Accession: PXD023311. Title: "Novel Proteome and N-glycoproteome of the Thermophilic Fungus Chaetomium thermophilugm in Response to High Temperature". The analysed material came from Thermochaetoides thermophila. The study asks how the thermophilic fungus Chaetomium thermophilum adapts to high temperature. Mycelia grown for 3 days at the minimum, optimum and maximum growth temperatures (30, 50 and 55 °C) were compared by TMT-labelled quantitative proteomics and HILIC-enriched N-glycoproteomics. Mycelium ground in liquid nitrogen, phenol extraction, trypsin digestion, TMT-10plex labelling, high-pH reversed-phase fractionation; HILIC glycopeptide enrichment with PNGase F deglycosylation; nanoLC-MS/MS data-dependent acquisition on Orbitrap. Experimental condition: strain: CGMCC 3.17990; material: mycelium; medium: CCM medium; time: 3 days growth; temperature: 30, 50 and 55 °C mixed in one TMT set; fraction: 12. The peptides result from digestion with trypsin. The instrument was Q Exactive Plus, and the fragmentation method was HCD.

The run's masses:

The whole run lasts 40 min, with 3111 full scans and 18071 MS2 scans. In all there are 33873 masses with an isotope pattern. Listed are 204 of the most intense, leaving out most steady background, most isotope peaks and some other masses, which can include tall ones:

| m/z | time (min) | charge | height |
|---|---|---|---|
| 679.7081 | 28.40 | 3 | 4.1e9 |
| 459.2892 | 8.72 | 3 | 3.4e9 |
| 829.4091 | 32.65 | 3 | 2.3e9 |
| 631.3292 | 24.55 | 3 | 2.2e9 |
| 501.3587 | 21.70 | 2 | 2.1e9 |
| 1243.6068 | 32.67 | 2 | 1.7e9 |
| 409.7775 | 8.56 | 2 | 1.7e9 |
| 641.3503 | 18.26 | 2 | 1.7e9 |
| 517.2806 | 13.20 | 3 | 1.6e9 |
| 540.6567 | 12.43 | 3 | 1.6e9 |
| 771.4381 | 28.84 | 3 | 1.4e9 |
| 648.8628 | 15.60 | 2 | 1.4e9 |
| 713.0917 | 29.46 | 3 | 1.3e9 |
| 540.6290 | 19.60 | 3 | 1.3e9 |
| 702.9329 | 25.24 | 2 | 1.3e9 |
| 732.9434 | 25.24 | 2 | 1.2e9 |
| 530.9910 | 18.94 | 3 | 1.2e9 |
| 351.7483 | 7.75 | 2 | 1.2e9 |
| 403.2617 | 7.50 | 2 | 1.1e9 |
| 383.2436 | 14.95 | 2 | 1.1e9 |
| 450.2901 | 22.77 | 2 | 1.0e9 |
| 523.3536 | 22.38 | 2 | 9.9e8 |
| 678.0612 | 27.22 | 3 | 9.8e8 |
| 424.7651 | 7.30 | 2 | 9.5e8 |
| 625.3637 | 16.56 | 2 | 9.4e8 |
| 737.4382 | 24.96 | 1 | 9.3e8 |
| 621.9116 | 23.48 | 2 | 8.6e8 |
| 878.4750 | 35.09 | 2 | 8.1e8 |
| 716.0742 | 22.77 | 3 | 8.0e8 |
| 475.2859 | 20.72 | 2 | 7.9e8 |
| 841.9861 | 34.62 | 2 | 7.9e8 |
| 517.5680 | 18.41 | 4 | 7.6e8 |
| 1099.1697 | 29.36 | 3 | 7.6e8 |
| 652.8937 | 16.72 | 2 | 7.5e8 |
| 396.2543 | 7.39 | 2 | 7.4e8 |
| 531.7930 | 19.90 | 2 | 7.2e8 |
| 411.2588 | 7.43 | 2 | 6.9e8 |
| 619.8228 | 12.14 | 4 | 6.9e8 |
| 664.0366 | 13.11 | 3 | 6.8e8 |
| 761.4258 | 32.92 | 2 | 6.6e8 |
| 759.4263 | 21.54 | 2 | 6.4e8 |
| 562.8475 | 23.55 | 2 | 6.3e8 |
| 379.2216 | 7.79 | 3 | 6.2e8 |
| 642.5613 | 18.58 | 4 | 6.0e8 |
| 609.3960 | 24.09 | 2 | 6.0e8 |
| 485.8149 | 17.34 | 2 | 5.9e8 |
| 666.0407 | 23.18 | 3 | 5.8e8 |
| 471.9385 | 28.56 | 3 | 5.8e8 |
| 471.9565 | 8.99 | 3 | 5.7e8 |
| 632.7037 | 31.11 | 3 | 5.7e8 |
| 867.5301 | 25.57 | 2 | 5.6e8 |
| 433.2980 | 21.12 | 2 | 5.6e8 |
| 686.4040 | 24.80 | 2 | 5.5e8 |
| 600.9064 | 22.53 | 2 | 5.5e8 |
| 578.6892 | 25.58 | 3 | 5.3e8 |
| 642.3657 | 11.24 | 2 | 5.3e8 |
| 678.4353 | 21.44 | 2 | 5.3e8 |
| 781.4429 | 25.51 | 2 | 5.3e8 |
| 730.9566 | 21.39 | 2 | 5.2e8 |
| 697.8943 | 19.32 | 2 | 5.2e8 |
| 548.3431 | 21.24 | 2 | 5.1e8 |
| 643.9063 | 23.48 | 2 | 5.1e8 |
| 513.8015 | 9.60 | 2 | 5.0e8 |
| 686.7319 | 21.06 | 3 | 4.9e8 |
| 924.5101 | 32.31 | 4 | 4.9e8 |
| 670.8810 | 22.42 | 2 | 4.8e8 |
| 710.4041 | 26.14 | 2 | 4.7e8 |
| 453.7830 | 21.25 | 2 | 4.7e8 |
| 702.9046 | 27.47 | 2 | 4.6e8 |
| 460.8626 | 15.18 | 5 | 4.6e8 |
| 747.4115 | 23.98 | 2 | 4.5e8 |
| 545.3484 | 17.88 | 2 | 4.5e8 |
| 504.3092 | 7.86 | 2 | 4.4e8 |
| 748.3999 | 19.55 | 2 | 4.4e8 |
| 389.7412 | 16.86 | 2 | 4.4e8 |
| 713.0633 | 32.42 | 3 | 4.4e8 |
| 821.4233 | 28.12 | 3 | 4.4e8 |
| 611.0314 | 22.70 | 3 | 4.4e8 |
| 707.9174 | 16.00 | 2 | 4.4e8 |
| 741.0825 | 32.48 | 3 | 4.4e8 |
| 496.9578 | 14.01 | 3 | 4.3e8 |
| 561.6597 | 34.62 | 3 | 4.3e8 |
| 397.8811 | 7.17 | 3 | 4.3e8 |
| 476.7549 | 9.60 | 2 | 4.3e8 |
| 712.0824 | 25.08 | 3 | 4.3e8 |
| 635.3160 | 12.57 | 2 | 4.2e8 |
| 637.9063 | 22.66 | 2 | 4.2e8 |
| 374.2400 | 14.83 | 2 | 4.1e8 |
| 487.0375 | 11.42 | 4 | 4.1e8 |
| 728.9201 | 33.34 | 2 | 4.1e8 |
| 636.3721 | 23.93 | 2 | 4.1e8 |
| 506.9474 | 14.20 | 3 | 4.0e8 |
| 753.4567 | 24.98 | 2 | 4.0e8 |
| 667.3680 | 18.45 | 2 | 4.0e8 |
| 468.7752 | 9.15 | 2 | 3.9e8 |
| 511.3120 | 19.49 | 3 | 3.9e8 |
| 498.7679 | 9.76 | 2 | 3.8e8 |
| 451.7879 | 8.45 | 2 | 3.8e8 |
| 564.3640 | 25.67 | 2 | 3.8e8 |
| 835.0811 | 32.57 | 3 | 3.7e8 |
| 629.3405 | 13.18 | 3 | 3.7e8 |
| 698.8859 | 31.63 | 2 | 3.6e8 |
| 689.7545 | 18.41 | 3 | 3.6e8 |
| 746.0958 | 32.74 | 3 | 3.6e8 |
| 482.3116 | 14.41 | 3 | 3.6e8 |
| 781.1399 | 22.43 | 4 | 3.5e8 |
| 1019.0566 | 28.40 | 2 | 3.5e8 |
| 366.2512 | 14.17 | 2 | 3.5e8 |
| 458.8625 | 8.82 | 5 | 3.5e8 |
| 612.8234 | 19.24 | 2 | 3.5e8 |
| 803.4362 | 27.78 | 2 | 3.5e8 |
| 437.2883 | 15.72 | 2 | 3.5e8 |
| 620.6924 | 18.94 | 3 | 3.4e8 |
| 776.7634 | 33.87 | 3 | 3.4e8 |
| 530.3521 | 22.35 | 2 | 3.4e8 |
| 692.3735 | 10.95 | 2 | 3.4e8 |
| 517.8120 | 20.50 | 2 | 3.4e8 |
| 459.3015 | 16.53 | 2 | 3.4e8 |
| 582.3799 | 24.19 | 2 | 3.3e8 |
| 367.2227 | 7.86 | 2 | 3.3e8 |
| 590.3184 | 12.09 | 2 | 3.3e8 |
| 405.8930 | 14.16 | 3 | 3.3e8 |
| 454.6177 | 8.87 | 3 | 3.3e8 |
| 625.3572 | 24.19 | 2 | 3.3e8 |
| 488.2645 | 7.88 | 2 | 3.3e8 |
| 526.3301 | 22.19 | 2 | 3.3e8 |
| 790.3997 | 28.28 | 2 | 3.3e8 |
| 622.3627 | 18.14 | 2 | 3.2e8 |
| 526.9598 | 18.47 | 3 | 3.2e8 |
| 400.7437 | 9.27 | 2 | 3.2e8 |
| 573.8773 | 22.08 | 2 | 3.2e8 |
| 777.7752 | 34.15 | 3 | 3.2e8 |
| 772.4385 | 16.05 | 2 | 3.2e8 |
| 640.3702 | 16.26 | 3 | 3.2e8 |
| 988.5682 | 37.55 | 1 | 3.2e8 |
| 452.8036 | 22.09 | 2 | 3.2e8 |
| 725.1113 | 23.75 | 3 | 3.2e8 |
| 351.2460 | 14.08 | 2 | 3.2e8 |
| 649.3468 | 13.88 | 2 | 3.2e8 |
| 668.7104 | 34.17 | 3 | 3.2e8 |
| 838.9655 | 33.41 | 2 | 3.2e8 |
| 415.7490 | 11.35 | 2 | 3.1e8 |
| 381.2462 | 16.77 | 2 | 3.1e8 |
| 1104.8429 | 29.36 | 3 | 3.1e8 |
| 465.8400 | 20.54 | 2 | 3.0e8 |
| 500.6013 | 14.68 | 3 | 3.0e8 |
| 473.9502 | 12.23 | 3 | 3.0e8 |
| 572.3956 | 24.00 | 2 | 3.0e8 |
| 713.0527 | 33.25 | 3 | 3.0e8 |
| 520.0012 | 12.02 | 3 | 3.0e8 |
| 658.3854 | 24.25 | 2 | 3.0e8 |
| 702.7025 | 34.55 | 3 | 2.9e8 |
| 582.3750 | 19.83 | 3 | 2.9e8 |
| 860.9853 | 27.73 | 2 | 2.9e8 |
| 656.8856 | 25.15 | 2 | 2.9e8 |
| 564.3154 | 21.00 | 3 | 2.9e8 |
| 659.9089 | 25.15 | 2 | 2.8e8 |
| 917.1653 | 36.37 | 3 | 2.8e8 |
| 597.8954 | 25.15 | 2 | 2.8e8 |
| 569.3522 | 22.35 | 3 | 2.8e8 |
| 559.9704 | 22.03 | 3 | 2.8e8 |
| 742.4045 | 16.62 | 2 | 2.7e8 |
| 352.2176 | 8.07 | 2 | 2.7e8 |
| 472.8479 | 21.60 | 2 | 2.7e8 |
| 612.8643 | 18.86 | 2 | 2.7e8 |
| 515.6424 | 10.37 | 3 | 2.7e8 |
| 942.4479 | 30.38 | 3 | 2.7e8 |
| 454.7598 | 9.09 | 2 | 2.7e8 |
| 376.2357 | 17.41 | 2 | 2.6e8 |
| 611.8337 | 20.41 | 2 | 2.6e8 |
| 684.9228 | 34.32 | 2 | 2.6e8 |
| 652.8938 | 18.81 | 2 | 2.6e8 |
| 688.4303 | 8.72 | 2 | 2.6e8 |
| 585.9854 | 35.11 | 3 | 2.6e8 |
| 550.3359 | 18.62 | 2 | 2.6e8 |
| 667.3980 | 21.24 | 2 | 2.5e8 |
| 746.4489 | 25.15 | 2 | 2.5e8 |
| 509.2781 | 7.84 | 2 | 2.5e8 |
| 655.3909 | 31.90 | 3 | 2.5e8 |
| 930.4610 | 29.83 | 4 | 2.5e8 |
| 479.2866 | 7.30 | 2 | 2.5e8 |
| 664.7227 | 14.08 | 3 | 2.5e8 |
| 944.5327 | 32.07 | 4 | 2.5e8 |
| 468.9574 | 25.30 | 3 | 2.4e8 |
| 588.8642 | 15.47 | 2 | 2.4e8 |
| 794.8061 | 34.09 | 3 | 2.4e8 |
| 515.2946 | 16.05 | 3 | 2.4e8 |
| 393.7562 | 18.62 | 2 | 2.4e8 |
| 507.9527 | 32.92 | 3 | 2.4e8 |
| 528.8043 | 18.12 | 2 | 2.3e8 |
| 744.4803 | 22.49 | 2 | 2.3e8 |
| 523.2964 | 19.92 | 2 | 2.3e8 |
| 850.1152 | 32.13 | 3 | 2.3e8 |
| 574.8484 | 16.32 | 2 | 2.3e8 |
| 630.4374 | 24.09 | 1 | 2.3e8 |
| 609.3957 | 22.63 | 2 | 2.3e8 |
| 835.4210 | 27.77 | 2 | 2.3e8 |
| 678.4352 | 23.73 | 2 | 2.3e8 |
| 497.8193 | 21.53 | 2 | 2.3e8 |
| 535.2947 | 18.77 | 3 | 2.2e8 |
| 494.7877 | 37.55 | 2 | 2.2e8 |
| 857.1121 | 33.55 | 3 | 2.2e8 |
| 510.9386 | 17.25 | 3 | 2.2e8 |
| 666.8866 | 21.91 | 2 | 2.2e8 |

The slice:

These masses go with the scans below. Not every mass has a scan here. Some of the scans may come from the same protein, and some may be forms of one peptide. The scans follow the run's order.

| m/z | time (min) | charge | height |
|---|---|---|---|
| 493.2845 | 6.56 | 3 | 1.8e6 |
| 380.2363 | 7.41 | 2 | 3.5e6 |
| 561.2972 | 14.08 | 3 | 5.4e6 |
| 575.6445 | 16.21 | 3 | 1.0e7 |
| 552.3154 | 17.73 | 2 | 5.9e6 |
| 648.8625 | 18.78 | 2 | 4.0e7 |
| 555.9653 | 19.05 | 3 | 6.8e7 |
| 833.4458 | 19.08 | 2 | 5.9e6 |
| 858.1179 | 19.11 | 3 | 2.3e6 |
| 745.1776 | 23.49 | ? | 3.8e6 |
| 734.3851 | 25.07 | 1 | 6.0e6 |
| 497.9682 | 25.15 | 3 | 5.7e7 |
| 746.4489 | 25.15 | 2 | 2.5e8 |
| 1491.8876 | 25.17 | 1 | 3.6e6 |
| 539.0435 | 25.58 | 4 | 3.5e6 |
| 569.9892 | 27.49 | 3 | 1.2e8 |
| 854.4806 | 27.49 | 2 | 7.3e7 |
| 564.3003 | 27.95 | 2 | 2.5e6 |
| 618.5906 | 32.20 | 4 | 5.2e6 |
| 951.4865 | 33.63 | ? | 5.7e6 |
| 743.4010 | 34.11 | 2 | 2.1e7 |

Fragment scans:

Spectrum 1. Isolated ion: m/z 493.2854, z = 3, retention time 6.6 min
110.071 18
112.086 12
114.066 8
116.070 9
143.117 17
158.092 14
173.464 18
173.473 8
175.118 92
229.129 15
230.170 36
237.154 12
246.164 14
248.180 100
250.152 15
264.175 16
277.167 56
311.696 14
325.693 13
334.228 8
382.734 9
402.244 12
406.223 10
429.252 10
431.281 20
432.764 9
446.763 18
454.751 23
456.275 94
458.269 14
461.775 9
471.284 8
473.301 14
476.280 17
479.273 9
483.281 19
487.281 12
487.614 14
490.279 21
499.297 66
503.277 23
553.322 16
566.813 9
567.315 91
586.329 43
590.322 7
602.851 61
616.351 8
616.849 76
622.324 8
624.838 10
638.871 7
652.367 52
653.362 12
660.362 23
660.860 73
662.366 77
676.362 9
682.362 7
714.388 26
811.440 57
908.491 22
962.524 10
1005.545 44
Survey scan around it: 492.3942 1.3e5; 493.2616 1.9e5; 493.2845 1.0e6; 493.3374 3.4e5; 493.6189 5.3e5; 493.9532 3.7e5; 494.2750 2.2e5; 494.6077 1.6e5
Rank 1: (tmt)-SRPPPQSPGVAR
Confidence: very high
Source protein: Calponin-homology (CH) domain-containing protein (CTHT_0023450, G0S4T4, Chaetomium thermophilum)
Fragment ions: immonium R-NH3 = 112.086, y1-NH3 = 158.092, y1 = 175.118, y2-NH3 = 229.129, intact tag = 230.170, b2++ = 237.154, y5++ = 250.152, b3-NH3++ = 277.167, b4-NH3++ = 325.693, b5++ = 382.734, y4 = 402.244, y8++ = 406.223, b6++ = 446.763, y9++ = 454.751, b2-NH3 = 456.275, b2 = 473.301, parent-H2O+++ = 487.281, parent-NH3+++ = 487.614, b7++ = 490.279, y5 = 499.297, y10++ = 503.277, b9++ = 567.315, y6 = 586.329, b10++ = 616.849, b11++ = 652.367, y7 = 714.388, y8 = 811.440, y9 = 908.491, b7-NH3 = 962.524, y10 = 1005.545

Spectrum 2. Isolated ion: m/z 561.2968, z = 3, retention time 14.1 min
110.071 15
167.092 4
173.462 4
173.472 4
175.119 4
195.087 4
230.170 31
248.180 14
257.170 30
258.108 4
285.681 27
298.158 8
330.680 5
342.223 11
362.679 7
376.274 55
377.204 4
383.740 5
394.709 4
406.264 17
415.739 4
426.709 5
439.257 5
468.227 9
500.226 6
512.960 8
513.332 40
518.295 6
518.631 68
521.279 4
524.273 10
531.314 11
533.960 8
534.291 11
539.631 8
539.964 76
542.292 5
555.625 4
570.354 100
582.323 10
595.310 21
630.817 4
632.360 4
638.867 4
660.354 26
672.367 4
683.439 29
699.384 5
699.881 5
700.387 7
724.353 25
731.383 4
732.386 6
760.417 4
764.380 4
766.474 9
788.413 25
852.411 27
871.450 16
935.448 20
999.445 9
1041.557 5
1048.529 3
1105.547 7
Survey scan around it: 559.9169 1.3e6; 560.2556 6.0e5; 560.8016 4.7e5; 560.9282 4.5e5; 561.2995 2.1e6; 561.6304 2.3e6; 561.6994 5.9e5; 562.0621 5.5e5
Rank 1: (tmt)-M(ox)FAEQM(ox)IGHK(tmt)
Confidence: very high
Source protein: Succinate--CoA ligase [ADP-forming] subunit beta, mitochondrial (CTHT_0005390, G0RY46, Chaetomium thermophilum)
Fragment ions: immonium H = 110.071, int. GH-CO = 167.092, int. GH = 195.087, intact tag = 230.170, y2++ = 257.170, int. EQ = 258.108, y3++ = 285.681, y4++ = 342.223, y1 = 376.274, b1 = 377.204, y5-CH4SO++ = 383.740, y5++ = 415.739, y2 = 513.332, b2 = 524.273, b3-CH4SO = 531.314, parent-CH4SO+++ = 539.964, parent-NH3+++ = 555.625, y3 = 570.354, b3 = 595.310, b4-CH4SO = 660.354, y4 = 683.439, b4 = 724.353, y5-CH4SO = 766.474, b5-CH4SO = 788.413, b5 = 852.411, b6-CH4SO = 935.448, b6 = 999.445, b7-CH4SO = 1048.529, b8-CH4SO = 1105.547

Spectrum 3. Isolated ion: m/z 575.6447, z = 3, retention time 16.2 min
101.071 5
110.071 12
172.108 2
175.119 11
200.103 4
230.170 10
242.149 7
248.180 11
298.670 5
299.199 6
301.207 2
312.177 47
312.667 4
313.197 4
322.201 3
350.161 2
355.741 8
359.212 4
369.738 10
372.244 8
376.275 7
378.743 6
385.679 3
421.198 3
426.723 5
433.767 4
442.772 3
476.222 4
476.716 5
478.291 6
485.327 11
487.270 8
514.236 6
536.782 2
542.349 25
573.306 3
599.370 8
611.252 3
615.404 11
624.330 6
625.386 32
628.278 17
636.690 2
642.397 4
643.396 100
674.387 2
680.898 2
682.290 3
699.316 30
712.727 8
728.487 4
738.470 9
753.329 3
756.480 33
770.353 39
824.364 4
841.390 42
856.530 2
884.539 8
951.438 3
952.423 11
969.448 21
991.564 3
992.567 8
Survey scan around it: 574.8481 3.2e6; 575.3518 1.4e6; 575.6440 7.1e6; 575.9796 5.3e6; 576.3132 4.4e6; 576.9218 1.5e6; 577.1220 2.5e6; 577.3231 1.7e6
Rank 1: (tmt)-AALGTIQAAANSDHR
Confidence: very high
Source protein: Eukaryotic translation initiation factor 3 subunit F (CTHT_0051990, G0SDJ3, Chaetomium thermophilum)
Fragment ions: immonium Q = 101.071, immonium H = 110.071, int. QA-CO = 172.108, y1 = 175.119, int. QA = 200.103, intact tag = 230.170, int. IQ = 242.149, b1 = 301.207, y2 = 312.177, y6++ = 350.161, b2 = 372.244, y7++ = 385.679, y8++ = 421.198, y9-H2O++ = 476.222, y9-NH3++ = 476.716, b3 = 485.327, y4 = 514.236, b4 = 542.349, y5-NH3 = 611.252, a5 = 615.404, b5-H2O = 625.386, y5 = 628.278, b5 = 643.396, y6-NH3 = 682.290, y6 = 699.316, a6 = 728.487, b6-H2O = 738.470, y7-NH3 = 753.329, b6 = 756.480, y7 = 770.353, y8-NH3 = 824.364, y8 = 841.390, b7 = 884.539, y9-H2O = 951.438, y9-NH3 = 952.423, y9 = 969.448

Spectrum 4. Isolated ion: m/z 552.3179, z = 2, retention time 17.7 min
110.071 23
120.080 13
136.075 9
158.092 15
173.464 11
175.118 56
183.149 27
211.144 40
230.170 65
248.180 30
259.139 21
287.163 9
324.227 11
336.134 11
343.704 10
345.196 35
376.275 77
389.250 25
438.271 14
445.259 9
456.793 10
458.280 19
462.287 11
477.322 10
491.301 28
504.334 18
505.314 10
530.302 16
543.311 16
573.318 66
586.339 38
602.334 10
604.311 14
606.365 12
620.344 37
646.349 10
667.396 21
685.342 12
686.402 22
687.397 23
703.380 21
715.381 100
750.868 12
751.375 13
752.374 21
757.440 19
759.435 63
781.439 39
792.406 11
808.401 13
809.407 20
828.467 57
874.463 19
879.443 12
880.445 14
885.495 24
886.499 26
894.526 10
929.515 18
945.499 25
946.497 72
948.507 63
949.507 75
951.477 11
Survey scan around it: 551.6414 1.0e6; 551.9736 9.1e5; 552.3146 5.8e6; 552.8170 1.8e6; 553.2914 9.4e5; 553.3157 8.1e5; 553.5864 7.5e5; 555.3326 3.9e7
Rank 1: (tmt)-DLQELTR
Confidence: very high
Source protein: DNA replication complex GINS protein SLD5 (CTHT_0053560, G0SDZ6, Chaetomium thermophilum)
Fragment ions: y1-NH3 = 158.092, y1 = 175.118, intact tag = 230.170, y2-NH3 = 259.139, b1 = 345.196, y3 = 389.250, b2 = 458.280, parent-H2O++ = 543.311, b3 = 586.339, y5 = 646.349, b4 = 715.381, y6 = 759.435, b5 = 828.467, b6 = 929.515

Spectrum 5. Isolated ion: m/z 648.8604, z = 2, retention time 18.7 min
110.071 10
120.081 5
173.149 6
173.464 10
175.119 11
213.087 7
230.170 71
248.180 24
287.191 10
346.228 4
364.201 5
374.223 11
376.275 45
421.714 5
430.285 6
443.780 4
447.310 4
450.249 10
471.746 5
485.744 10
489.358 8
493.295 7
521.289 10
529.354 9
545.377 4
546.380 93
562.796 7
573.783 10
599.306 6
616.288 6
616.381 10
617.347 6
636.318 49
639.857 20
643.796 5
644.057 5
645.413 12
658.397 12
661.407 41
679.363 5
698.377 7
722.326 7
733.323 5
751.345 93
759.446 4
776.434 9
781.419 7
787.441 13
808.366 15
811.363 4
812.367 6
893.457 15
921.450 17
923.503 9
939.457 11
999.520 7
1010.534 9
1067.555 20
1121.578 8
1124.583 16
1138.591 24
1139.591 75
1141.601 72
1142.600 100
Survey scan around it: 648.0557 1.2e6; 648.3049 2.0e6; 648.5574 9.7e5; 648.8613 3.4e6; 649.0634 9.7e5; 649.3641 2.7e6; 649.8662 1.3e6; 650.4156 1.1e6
Rank 1: (tmt)-GSFDN(deam)GLK(tmt)
Confidence: very high
Source protein: Succinate--CoA ligase [ADP-forming] subunit beta, mitochondrial (CTHT_0005390, G0RY46, Chaetomium thermophilum)
Fragment ions: immonium F = 120.081, intact tag = 230.170, b1 = 287.191, a2 = 346.228, b2 = 374.223, y1 = 376.275, y2 = 489.358, a3 = 493.295, b3 = 521.289, y3-NH3 = 529.354, y3 = 546.380, b4 = 636.318, parent-H2O++ = 639.857, y4 = 661.407, b5 = 751.345, y5 = 776.434, b6 = 808.366, a7 = 893.457, b7 = 921.450, y6 = 923.503, y7 = 1010.534

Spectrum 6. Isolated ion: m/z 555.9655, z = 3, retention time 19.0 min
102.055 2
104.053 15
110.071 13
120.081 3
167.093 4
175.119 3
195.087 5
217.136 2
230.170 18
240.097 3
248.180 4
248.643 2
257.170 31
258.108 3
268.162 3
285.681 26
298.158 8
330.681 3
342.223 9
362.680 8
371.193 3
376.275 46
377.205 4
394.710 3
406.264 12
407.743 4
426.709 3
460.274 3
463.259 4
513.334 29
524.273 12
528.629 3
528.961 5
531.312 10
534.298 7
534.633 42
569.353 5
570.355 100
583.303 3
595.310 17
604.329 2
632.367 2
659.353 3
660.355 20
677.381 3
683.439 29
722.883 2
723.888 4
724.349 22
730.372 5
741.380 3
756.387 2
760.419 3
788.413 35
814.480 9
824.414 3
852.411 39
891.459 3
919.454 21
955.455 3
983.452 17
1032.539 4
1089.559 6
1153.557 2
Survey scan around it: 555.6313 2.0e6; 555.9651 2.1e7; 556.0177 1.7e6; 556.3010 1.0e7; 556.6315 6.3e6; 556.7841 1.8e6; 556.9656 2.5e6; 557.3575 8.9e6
Relative to scan 2, this peptide measures about 15.99 Da lighter. The peaks in common include scan 2's b5, y1, y2, y2++, y3, y3++, y4 and y4++. Shifted by that mass, divided by the ion's charge: that scan's b6 to 983.452, y5++ to 407.743.
Rank 1: (tmt)-M(ox)FAEQMIGHK(tmt)
Confidence: very high
Source protein: Succinate--CoA ligase [ADP-forming] subunit beta, mitochondrial (CTHT_0005390, G0RY46, Chaetomium thermophilum)
Fragment ions: immonium E = 102.055, immonium M = 104.053, immonium H = 110.071, immonium F = 120.081, int. GH-CO = 167.093, int. GH = 195.087, intact tag = 230.170, int. EQ-H2O = 240.097, y2++ = 257.170, int. EQ = 258.108, y3++ = 285.681, y4++ = 342.223, y1 = 376.275, b1 = 377.205, y5++ = 407.743, b2-CH4SO = 460.274, y6-NH3++ = 463.259, y2 = 513.334, b2 = 524.273, b3-CH4SO = 531.312, parent-CH4SO+++ = 534.633, y3 = 570.355, b3 = 595.310, b4-CH4SO = 660.355, y4 = 683.439, b4 = 724.349, b5-CH4SO = 788.413, y5 = 814.480, a5 = 824.414, b5 = 852.411, b6-CH4SO = 919.454, a6 = 955.455, b6 = 983.452, b7-CH4SO = 1032.539, b8-CH4SO = 1089.559, b8 = 1153.557

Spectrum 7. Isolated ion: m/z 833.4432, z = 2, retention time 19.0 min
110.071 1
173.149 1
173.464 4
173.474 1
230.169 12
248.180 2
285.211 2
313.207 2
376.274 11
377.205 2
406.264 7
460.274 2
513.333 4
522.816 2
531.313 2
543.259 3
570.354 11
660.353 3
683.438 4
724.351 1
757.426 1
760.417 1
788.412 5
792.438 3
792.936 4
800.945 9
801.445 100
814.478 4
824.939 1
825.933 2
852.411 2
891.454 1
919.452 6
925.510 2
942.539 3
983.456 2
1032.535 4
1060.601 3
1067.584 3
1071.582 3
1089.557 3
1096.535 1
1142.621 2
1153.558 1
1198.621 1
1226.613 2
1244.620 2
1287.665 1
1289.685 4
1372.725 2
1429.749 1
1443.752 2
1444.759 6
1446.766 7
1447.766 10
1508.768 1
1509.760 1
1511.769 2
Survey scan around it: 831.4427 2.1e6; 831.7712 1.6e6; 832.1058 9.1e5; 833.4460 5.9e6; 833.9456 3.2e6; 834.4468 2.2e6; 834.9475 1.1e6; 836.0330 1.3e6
The same neutral mass as scan 6, at another charge and at about the same time. Recurring here: scan 6's b5, b6, b8, y1, y2, y3, y4 and y5.
Rank 1: (tmt)-M(ox)FAEQMIGHK(tmt)
Confidence: very high
Source protein: Succinate--CoA ligase [ADP-forming] subunit beta, mitochondrial (CTHT_0005390, G0RY46, Chaetomium thermophilum)
Fragment ions: immonium H = 110.071, intact tag = 230.169, y1 = 376.274, b1 = 377.205, b2-CH4SO = 460.274, y2 = 513.333, b3-CH4SO = 531.313, y3 = 570.354, b4-CH4SO = 660.353, y4 = 683.438, b4 = 724.351, b5-CH4SO = 788.412, parent-CH4SO++ = 801.445, y5 = 814.478, parent-NH3++ = 824.939, b5 = 852.411, b6-CH4SO = 919.452, y6-NH3 = 925.510, y6 = 942.539, b6 = 983.456, b7-CH4SO = 1032.535, y7 = 1071.582, b8-CH4SO = 1089.557, b7 = 1096.535, y8 = 1142.621, b8 = 1153.558, b9-CH4SO = 1226.613, y9 = 1289.685

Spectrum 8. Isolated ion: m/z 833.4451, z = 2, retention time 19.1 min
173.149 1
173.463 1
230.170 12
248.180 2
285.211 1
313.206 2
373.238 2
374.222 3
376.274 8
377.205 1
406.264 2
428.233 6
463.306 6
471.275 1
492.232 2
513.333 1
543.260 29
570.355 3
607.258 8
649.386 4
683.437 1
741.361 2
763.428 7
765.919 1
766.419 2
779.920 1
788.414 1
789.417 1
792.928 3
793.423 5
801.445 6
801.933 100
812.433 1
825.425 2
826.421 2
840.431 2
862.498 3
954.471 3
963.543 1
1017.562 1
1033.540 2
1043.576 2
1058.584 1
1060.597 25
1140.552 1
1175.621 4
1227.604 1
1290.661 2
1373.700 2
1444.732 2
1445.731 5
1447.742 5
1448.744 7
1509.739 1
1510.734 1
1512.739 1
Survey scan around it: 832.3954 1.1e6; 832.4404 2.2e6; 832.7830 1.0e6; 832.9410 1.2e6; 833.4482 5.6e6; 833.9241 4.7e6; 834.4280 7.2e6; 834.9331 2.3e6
The same neutral mass as scan 6, in a different charge state and at about the same time. Shared peaks include that scan's b1, y1, y2, y3 and y4.
Rank 1: (tmt)-M(ox)FAEQMIGHK(tmt)
Confidence: high
Source protein: Succinate--CoA ligase [ADP-forming] subunit beta, mitochondrial (CTHT_0005390, G0RY46, Chaetomium thermophilum)
Fragment ions: intact tag = 230.170, y1 = 376.274, b1 = 377.205, y2 = 513.333, y3 = 570.355, y4 = 683.437, b5-CH4SO = 788.414, parent-CH4SO++ = 801.445

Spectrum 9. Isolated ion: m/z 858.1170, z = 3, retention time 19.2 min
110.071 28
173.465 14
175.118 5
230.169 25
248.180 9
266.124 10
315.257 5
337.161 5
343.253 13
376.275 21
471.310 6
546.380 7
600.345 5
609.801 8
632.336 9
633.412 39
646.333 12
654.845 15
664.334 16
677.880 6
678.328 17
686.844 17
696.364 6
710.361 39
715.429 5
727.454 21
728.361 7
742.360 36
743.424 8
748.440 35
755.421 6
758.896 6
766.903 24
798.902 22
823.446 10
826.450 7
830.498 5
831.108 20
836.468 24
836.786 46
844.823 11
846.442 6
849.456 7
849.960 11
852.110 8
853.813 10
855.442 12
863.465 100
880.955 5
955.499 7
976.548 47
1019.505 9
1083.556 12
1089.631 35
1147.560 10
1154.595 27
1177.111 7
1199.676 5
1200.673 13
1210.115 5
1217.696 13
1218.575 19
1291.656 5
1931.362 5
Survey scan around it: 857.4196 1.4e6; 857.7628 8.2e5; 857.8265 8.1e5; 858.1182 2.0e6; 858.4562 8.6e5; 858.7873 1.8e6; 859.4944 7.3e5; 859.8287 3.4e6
Rank 1: (tmt)-LQGTNM(ox)EQAHQLIN(deam)DSGLK(tmt)
Confidence: very high
Source protein: Succinate--CoA ligase [ADP-forming] subunit beta, mitochondrial (CTHT_0005390, G0RY46, Chaetomium thermophilum)
Fragment ions: immonium H = 110.071, intact tag = 230.169, int. HQ = 266.124, a1 = 315.257, int. QAH = 337.161, b1 = 343.253, y1 = 376.275, b2 = 471.310, y3 = 546.380, y9-H2O++ = 600.345, y4 = 633.412, y10++ = 677.880, b10++ = 678.328, a5 = 715.429, b11++ = 742.360, b5 = 743.424, y5 = 748.440, b12++ = 798.902, parent-CH4SO+++ = 836.786, y6-NH3 = 846.442, parent-H2O+++ = 852.110, b13++ = 855.442, y6 = 863.465, b7-CH4SO = 955.499, y7 = 976.548, b7 = 1019.505, b8-CH4SO = 1083.556, y8 = 1089.631, b8 = 1147.560, b9-CH4SO = 1154.595, y9-H2O = 1199.676, y9-NH3 = 1200.673, y9 = 1217.696, b10-CH4SO = 1291.656

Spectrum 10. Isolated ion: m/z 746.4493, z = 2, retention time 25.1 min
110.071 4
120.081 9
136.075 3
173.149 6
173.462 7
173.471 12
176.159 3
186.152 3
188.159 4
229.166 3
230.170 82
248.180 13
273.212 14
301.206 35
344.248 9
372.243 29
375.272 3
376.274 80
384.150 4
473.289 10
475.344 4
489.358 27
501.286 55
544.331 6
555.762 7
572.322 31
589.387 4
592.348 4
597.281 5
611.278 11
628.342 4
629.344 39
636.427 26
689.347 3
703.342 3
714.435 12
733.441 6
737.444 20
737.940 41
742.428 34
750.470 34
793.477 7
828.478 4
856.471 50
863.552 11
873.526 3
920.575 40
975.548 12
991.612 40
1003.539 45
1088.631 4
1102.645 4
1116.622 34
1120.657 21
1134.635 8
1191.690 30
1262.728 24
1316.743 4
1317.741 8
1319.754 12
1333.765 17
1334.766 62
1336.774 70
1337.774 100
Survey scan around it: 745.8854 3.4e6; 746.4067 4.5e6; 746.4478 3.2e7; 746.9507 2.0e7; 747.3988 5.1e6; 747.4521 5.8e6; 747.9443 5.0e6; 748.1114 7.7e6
Rank 1: (tmt)-AAEAGLNFIK(tmt)
Confidence: very high
Source protein: Succinate--CoA ligase [ADP-forming] subunit beta, mitochondrial (CTHT_0005390, G0RY46, Chaetomium thermophilum)
Fragment ions: immonium F = 120.081, intact tag = 230.170, a1 = 273.212, b1 = 301.206, a2 = 344.248, b2 = 372.243, y1 = 376.274, a3 = 473.289, y2 = 489.358, b3 = 501.286, a4 = 544.331, b4 = 572.322, b5 = 629.344, y3 = 636.427, a6 = 714.435, y4-NH3 = 733.441, parent-H2O++ = 737.444, parent-NH3++ = 737.940, b6 = 742.428, y4 = 750.470, a7 = 828.478, b7 = 856.471, y5 = 863.552, y6 = 920.575, a8 = 975.548, y7 = 991.612, b8 = 1003.539, a9 = 1088.631, y8-H2O = 1102.645, b9 = 1116.622, y8 = 1120.657, y9 = 1191.690

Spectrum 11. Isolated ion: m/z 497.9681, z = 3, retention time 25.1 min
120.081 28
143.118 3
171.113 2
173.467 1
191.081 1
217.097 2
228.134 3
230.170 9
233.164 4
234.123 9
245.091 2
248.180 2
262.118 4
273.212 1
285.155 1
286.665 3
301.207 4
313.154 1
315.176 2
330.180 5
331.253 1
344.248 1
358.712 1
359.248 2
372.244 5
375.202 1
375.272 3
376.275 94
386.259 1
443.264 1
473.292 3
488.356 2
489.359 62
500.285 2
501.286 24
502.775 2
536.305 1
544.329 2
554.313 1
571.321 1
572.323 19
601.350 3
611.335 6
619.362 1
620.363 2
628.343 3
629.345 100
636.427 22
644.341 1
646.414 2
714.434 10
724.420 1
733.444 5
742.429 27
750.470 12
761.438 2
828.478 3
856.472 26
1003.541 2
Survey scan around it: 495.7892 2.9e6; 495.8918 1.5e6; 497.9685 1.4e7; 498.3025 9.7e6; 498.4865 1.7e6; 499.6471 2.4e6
Same neutral mass as scan 10, at another charge and at about the same time. Shared peaks include scan 10's b5, b6, b7, b8, y1, y2, y3 and y4.
Rank 1: (tmt)-AAEAGLNFIK(tmt)
Confidence: very high
Source protein: Succinate--CoA ligase [ADP-forming] subunit beta, mitochondrial (CTHT_0005390, G0RY46, Chaetomium thermophilum)
Fragment ions: immonium F = 120.081, int. GL-CO = 143.118, int. GL = 171.113, int. LN = 228.134, intact tag = 230.170, int. NF-CO = 234.123, int. NF = 262.118, a1 = 273.212, int. GLN = 285.155, b1 = 301.207, a2 = 344.248, y1-NH3 = 359.248, b2 = 372.244, int. LNF = 375.202, y1 = 376.275, a3 = 473.292, y2 = 489.359, b3 = 501.286, a4 = 544.329, b4-H2O = 554.313, b4 = 572.323, a5 = 601.350, b5-H2O = 611.335, b5 = 629.345, y3 = 636.427, a6 = 714.434, b6-H2O = 724.420, y4-NH3 = 733.444, b6 = 742.429, y4 = 750.470, a7 = 828.478, b7 = 856.472, b8 = 1003.541

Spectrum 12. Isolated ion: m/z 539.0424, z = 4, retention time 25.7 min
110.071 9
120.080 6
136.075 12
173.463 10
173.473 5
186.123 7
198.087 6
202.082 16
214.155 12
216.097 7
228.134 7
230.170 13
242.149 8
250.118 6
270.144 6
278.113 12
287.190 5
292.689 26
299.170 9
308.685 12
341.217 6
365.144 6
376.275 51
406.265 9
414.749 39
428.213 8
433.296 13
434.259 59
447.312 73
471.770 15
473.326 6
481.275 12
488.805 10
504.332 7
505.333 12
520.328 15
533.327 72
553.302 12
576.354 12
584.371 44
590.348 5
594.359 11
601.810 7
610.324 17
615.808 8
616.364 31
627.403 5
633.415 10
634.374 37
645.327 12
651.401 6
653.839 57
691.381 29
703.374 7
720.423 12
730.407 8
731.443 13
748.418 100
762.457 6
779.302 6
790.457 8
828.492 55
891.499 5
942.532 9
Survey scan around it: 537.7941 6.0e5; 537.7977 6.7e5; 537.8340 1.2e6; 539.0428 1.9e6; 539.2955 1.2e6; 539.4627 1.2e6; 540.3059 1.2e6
Rank 1: (tmt)-GFVTNVSNYNPFHAK(tmt)
Confidence: very high
Source protein: Glucanase (CTHT_0042000, G0SAE6, Chaetomium thermophilum)
Fragment ions: immonium H = 110.071, immonium F = 120.080, immonium Y = 136.075, int. TN-H2O = 198.087, int. SN = 202.082, int. TN = 216.097, intact tag = 230.170, int. NY-CO = 250.118, int. NY = 278.113, b1 = 287.190, y3++ = 292.689, int. SNY = 365.144, y1 = 376.275, a2 = 406.265, y5++ = 414.749, b2 = 434.259, y2 = 447.312, y6++ = 471.770, a3 = 505.333, b3 = 533.327, y7++ = 553.302, y3 = 584.371, y8-NH3++ = 601.810, y8++ = 610.324, b4-H2O = 616.364, b4 = 634.374, y9-NH3++ = 645.327, y9++ = 653.839, y10++ = 703.374, a5 = 720.423, b5-H2O = 730.407, y4 = 731.443, b5 = 748.418, y5 = 828.492, y6 = 942.532

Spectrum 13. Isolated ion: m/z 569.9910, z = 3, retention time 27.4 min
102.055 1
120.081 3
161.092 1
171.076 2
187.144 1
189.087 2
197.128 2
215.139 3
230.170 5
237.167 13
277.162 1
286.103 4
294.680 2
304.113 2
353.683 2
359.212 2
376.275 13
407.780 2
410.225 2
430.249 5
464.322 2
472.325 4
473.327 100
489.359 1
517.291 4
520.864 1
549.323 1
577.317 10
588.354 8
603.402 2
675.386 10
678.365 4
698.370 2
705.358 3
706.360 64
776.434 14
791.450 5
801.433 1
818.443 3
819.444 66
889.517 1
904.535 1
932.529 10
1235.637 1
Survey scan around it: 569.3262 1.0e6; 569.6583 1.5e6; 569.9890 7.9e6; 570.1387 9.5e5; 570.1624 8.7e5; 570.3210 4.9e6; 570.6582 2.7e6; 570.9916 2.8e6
Rank 1: (tmt)-EAFELITSDPK(tmt)
Confidence: very high
Source protein: Succinate--CoA ligase [ADP-forming] subunit beta, mitochondrial (CTHT_0005390, G0RY46, Chaetomium thermophilum)
Fragment ions: immonium E = 102.055, immonium F = 120.081, int. TS-CO = 161.092, int. TS-H2O = 171.076, int. IT-CO = 187.144, int. TS = 189.087, int. IT-H2O = 197.128, int. IT = 215.139, intact tag = 230.170, y2++ = 237.167, int. TSD-H2O = 286.103, y3++ = 294.680, int. TSD = 304.113, b1 = 359.212, y1 = 376.275, b2 = 430.249, y2 = 473.327, a3 = 549.323, b3 = 577.317, y3 = 588.354, y4 = 675.386, a4 = 678.365, b4 = 706.360, y5 = 776.434, a5 = 791.450, b5-H2O = 801.433, b5 = 819.444, y6 = 889.517, a6 = 904.535, b6 = 932.529, b9 = 1235.637

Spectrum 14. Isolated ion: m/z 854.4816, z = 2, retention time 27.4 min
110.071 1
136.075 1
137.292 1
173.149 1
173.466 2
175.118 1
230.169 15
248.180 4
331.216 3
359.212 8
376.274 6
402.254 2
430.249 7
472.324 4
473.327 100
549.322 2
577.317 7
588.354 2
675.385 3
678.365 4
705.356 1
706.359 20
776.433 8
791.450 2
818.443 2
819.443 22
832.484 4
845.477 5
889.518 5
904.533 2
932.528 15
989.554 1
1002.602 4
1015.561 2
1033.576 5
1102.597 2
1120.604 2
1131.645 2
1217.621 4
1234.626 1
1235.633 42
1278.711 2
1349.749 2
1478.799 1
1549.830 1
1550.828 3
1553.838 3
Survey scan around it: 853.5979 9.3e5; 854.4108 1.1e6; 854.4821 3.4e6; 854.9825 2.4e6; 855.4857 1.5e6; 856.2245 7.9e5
The same neutral mass as scan 13, at another charge and at about the same time. Shared peaks include that scan's b6, b9, y1, y2, y3, y4, y5 and y6.
Rank 1: (tmt)-EAFELITSDPK(tmt)
Confidence: very high
Source protein: Succinate--CoA ligase [ADP-forming] subunit beta, mitochondrial (CTHT_0005390, G0RY46, Chaetomium thermophilum)
Fragment ions: intact tag = 230.169, a1 = 331.216, b1 = 359.212, y1 = 376.274, a2 = 402.254, b2 = 430.249, y2 = 473.327, a3 = 549.322, b3 = 577.317, y3 = 588.354, y4 = 675.385, a4 = 678.365, b4 = 706.359, y5 = 776.433, a5 = 791.450, b5 = 819.443, parent-H2O++ = 845.477, y6 = 889.518, a6 = 904.533, b6 = 932.528, y7 = 1002.602, b7-H2O = 1015.561, b7 = 1033.576, b8-H2O = 1102.597, b8 = 1120.604, y8 = 1131.645, b9-H2O = 1217.621, b9 = 1235.633, y9 = 1278.711, y10 = 1349.749

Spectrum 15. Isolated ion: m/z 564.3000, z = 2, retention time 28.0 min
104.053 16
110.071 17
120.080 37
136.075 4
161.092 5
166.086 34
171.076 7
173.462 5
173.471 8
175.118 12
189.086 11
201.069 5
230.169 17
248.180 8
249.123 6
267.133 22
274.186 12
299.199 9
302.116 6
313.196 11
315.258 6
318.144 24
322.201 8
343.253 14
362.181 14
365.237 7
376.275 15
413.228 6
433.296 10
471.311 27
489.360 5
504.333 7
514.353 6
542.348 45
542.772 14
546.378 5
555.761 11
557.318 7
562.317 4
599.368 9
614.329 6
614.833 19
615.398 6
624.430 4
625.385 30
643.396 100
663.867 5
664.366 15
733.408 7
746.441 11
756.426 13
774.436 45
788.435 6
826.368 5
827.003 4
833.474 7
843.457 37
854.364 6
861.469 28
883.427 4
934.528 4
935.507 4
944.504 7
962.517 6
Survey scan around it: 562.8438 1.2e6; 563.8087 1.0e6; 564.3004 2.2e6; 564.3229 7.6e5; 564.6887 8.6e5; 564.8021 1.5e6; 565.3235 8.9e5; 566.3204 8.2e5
Rank 1: (tmt)-IQATMSTF
Confidence: very high
Source protein: Glucanase (CTHT_0042000, G0SAE6, Chaetomium thermophilum)
Fragment ions: immonium M = 104.053, immonium F = 120.080, int. ST-CO = 161.092, y1 = 166.086, int. ST-H2O = 171.076, int. ST = 189.086, intact tag = 230.169, y2-H2O = 249.123, y2 = 267.133, a1 = 315.258, b1 = 343.253, b2 = 471.311, a3 = 514.353, b3 = 542.348, a4 = 615.398, b4-H2O = 625.385, b4 = 643.396, a5 = 746.441, b5-H2O = 756.426, b5 = 774.436, a6 = 833.474, b6-H2O = 843.457, b6 = 861.469, b7-H2O = 944.504, b7 = 962.517

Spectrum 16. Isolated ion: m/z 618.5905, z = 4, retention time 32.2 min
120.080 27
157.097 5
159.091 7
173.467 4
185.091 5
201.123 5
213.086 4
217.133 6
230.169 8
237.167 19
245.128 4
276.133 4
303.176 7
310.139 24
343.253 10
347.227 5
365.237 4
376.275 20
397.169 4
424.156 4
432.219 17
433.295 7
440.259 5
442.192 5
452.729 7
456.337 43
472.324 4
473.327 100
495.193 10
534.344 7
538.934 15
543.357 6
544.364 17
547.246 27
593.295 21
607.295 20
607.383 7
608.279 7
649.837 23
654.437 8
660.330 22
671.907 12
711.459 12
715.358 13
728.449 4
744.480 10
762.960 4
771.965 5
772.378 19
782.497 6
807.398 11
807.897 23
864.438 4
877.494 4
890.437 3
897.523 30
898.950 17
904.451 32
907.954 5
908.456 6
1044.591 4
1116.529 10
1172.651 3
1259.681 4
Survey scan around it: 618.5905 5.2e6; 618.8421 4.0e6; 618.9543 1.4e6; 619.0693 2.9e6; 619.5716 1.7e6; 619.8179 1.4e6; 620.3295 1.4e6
Rank 1: (tmt)-DGNHALGQYLMNALSLAPK(tmt)
Confidence: very high
Source protein: Eukaryotic translation initiation factor 3 subunit F (CTHT_0051990, G0SDJ3, Chaetomium thermophilum)
Fragment ions: intact tag = 230.169, y2++ = 237.167, y1 = 376.275, y2 = 473.327, y3 = 544.364, b9++ = 593.295, b10++ = 649.837, b11++ = 715.358, y5 = 744.480, b12++ = 772.378, b13++ = 807.897, b14++ = 864.438, b15-H2O++ = 898.950, b15++ = 907.954, b15++ isotope = 908.456

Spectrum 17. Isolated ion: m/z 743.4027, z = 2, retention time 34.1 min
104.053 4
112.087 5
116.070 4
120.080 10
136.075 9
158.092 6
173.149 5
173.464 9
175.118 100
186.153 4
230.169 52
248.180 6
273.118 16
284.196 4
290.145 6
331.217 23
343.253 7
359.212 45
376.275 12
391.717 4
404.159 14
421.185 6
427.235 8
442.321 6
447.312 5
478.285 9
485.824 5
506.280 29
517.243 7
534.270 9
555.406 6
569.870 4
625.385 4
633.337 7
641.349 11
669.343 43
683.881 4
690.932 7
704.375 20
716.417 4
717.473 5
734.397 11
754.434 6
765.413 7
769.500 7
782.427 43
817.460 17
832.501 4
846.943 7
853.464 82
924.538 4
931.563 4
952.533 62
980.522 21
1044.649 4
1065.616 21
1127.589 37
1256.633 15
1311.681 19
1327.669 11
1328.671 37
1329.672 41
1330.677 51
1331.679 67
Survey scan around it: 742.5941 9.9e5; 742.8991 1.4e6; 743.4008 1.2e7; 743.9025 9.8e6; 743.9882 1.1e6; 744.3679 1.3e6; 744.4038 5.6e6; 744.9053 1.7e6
Rank 1: (tmt)-EFYLAVLMDR
Confidence: very high
Source protein: Succinate--CoA ligase [ADP-forming] subunit beta, mitochondrial (CTHT_0005390, G0RY46, Chaetomium thermophilum)
Fragment ions: immonium M = 104.053, immonium R-NH3 = 112.087, immonium F = 120.080, immonium Y = 136.075, y1-NH3 = 158.092, y1 = 175.118, intact tag = 230.169, y2-NH3 = 273.118, int. LAV = 284.196, y2 = 290.145, a1 = 331.217, b1 = 359.212, y3-NH3 = 404.159, y3 = 421.185, a2 = 478.285, b2 = 506.280, y4-NH3 = 517.243, y4 = 534.270, y5 = 633.337, a3 = 641.349, b3 = 669.343, y6 = 704.375, parent-H2O++ = 734.397, a4 = 754.434, b4 = 782.427, y7 = 817.460, b5 = 853.464, a6 = 924.538, b6 = 952.533, y8 = 980.522, b7 = 1065.616, y9 = 1127.589, b9 = 1311.681

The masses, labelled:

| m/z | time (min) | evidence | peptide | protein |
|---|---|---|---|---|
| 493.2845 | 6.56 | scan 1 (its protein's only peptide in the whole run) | (tmt)-SRPPPQSPGVAR | Calponin-homology (CH) domain-containing protein (G0S4T4) (rests on one peptide) |
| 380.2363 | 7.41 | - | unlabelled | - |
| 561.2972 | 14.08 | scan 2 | (tmt)-M(ox)FAEQM(ox)IGHK(tmt) | Succinate--CoA ligase [ADP-forming] subunit beta, mitochondrial (G0RY46) |
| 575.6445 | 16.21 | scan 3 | (tmt)-AALGTIQAAANSDHR | Eukaryotic translation initiation factor 3 subunit F (G0SDJ3) |
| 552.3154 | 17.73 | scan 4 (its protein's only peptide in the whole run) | (tmt)-DLQELTR | DNA replication complex GINS protein SLD5 (G0SDZ6) (rests on one peptide) |
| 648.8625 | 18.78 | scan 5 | (tmt)-GSFDN(deam)GLK(tmt) | Succinate--CoA ligase [ADP-forming] subunit beta, mitochondrial (G0RY46) |
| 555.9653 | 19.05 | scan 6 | (tmt)-M(ox)FAEQMIGHK(tmt) | Succinate--CoA ligase [ADP-forming] subunit beta, mitochondrial (G0RY46) |
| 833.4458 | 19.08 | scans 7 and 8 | (tmt)-M(ox)FAEQMIGHK(tmt) | Succinate--CoA ligase [ADP-forming] subunit beta, mitochondrial (G0RY46) |
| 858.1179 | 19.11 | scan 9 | (tmt)-LQGTNM(ox)EQAHQLIN(deam)DSGLK(tmt) | Succinate--CoA ligase [ADP-forming] subunit beta, mitochondrial (G0RY46) |
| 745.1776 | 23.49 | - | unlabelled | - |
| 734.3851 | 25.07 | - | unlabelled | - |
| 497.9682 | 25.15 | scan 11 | (tmt)-AAEAGLNFIK(tmt) | Succinate--CoA ligase [ADP-forming] subunit beta, mitochondrial (G0RY46) |
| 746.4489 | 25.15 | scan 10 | (tmt)-AAEAGLNFIK(tmt) | Succinate--CoA ligase [ADP-forming] subunit beta, mitochondrial (G0RY46) |
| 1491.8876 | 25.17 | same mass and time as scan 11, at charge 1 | (tmt)-AAEAGLNFIK(tmt) | Succinate--CoA ligase [ADP-forming] subunit beta, mitochondrial (G0RY46) |
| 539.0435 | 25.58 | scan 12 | (tmt)-GFVTNVSNYNPFHAK(tmt) | Glucanase (G0SAE6) |
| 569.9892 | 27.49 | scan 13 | (tmt)-EAFELITSDPK(tmt) | Succinate--CoA ligase [ADP-forming] subunit beta, mitochondrial (G0RY46) |
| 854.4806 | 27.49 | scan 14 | (tmt)-EAFELITSDPK(tmt) | Succinate--CoA ligase [ADP-forming] subunit beta, mitochondrial (G0RY46) |
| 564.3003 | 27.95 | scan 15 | (tmt)-IQATMSTF | Glucanase (G0SAE6) |
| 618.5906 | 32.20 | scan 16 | (tmt)-DGNHALGQYLMNALSLAPK(tmt) | Eukaryotic translation initiation factor 3 subunit F (G0SDJ3) |
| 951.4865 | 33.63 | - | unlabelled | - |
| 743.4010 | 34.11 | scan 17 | (tmt)-EFYLAVLMDR | Succinate--CoA ligase [ADP-forming] subunit beta, mitochondrial (G0RY46) |

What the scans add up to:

- Scans 2, 5, 6, 7, 8, 9, 10, 11, 13, 14 and 17: 6 peptides of Succinate--CoA ligase [ADP-forming] subunit beta, mitochondrial (CTHT_0005390, G0RY46, Chaetomium thermophilum). These scans cover residues 536-543, 557-566, 593-602, 731-740, 786-796 and 835-853 of its 890 residues.
- Scans 3 and 16: 2 peptides of Eukaryotic translation initiation factor 3 subunit F (CTHT_0051990, G0SDJ3, Chaetomium thermophilum). These scans cover residues 197-211 and 249-267 of its 384 residues.
- Scans 12 and 15: 2 peptides of Glucanase (CTHT_0042000, G0SAE6, Chaetomium thermophilum). These scans cover residues 73-80 and 249-263 of its 384 residues.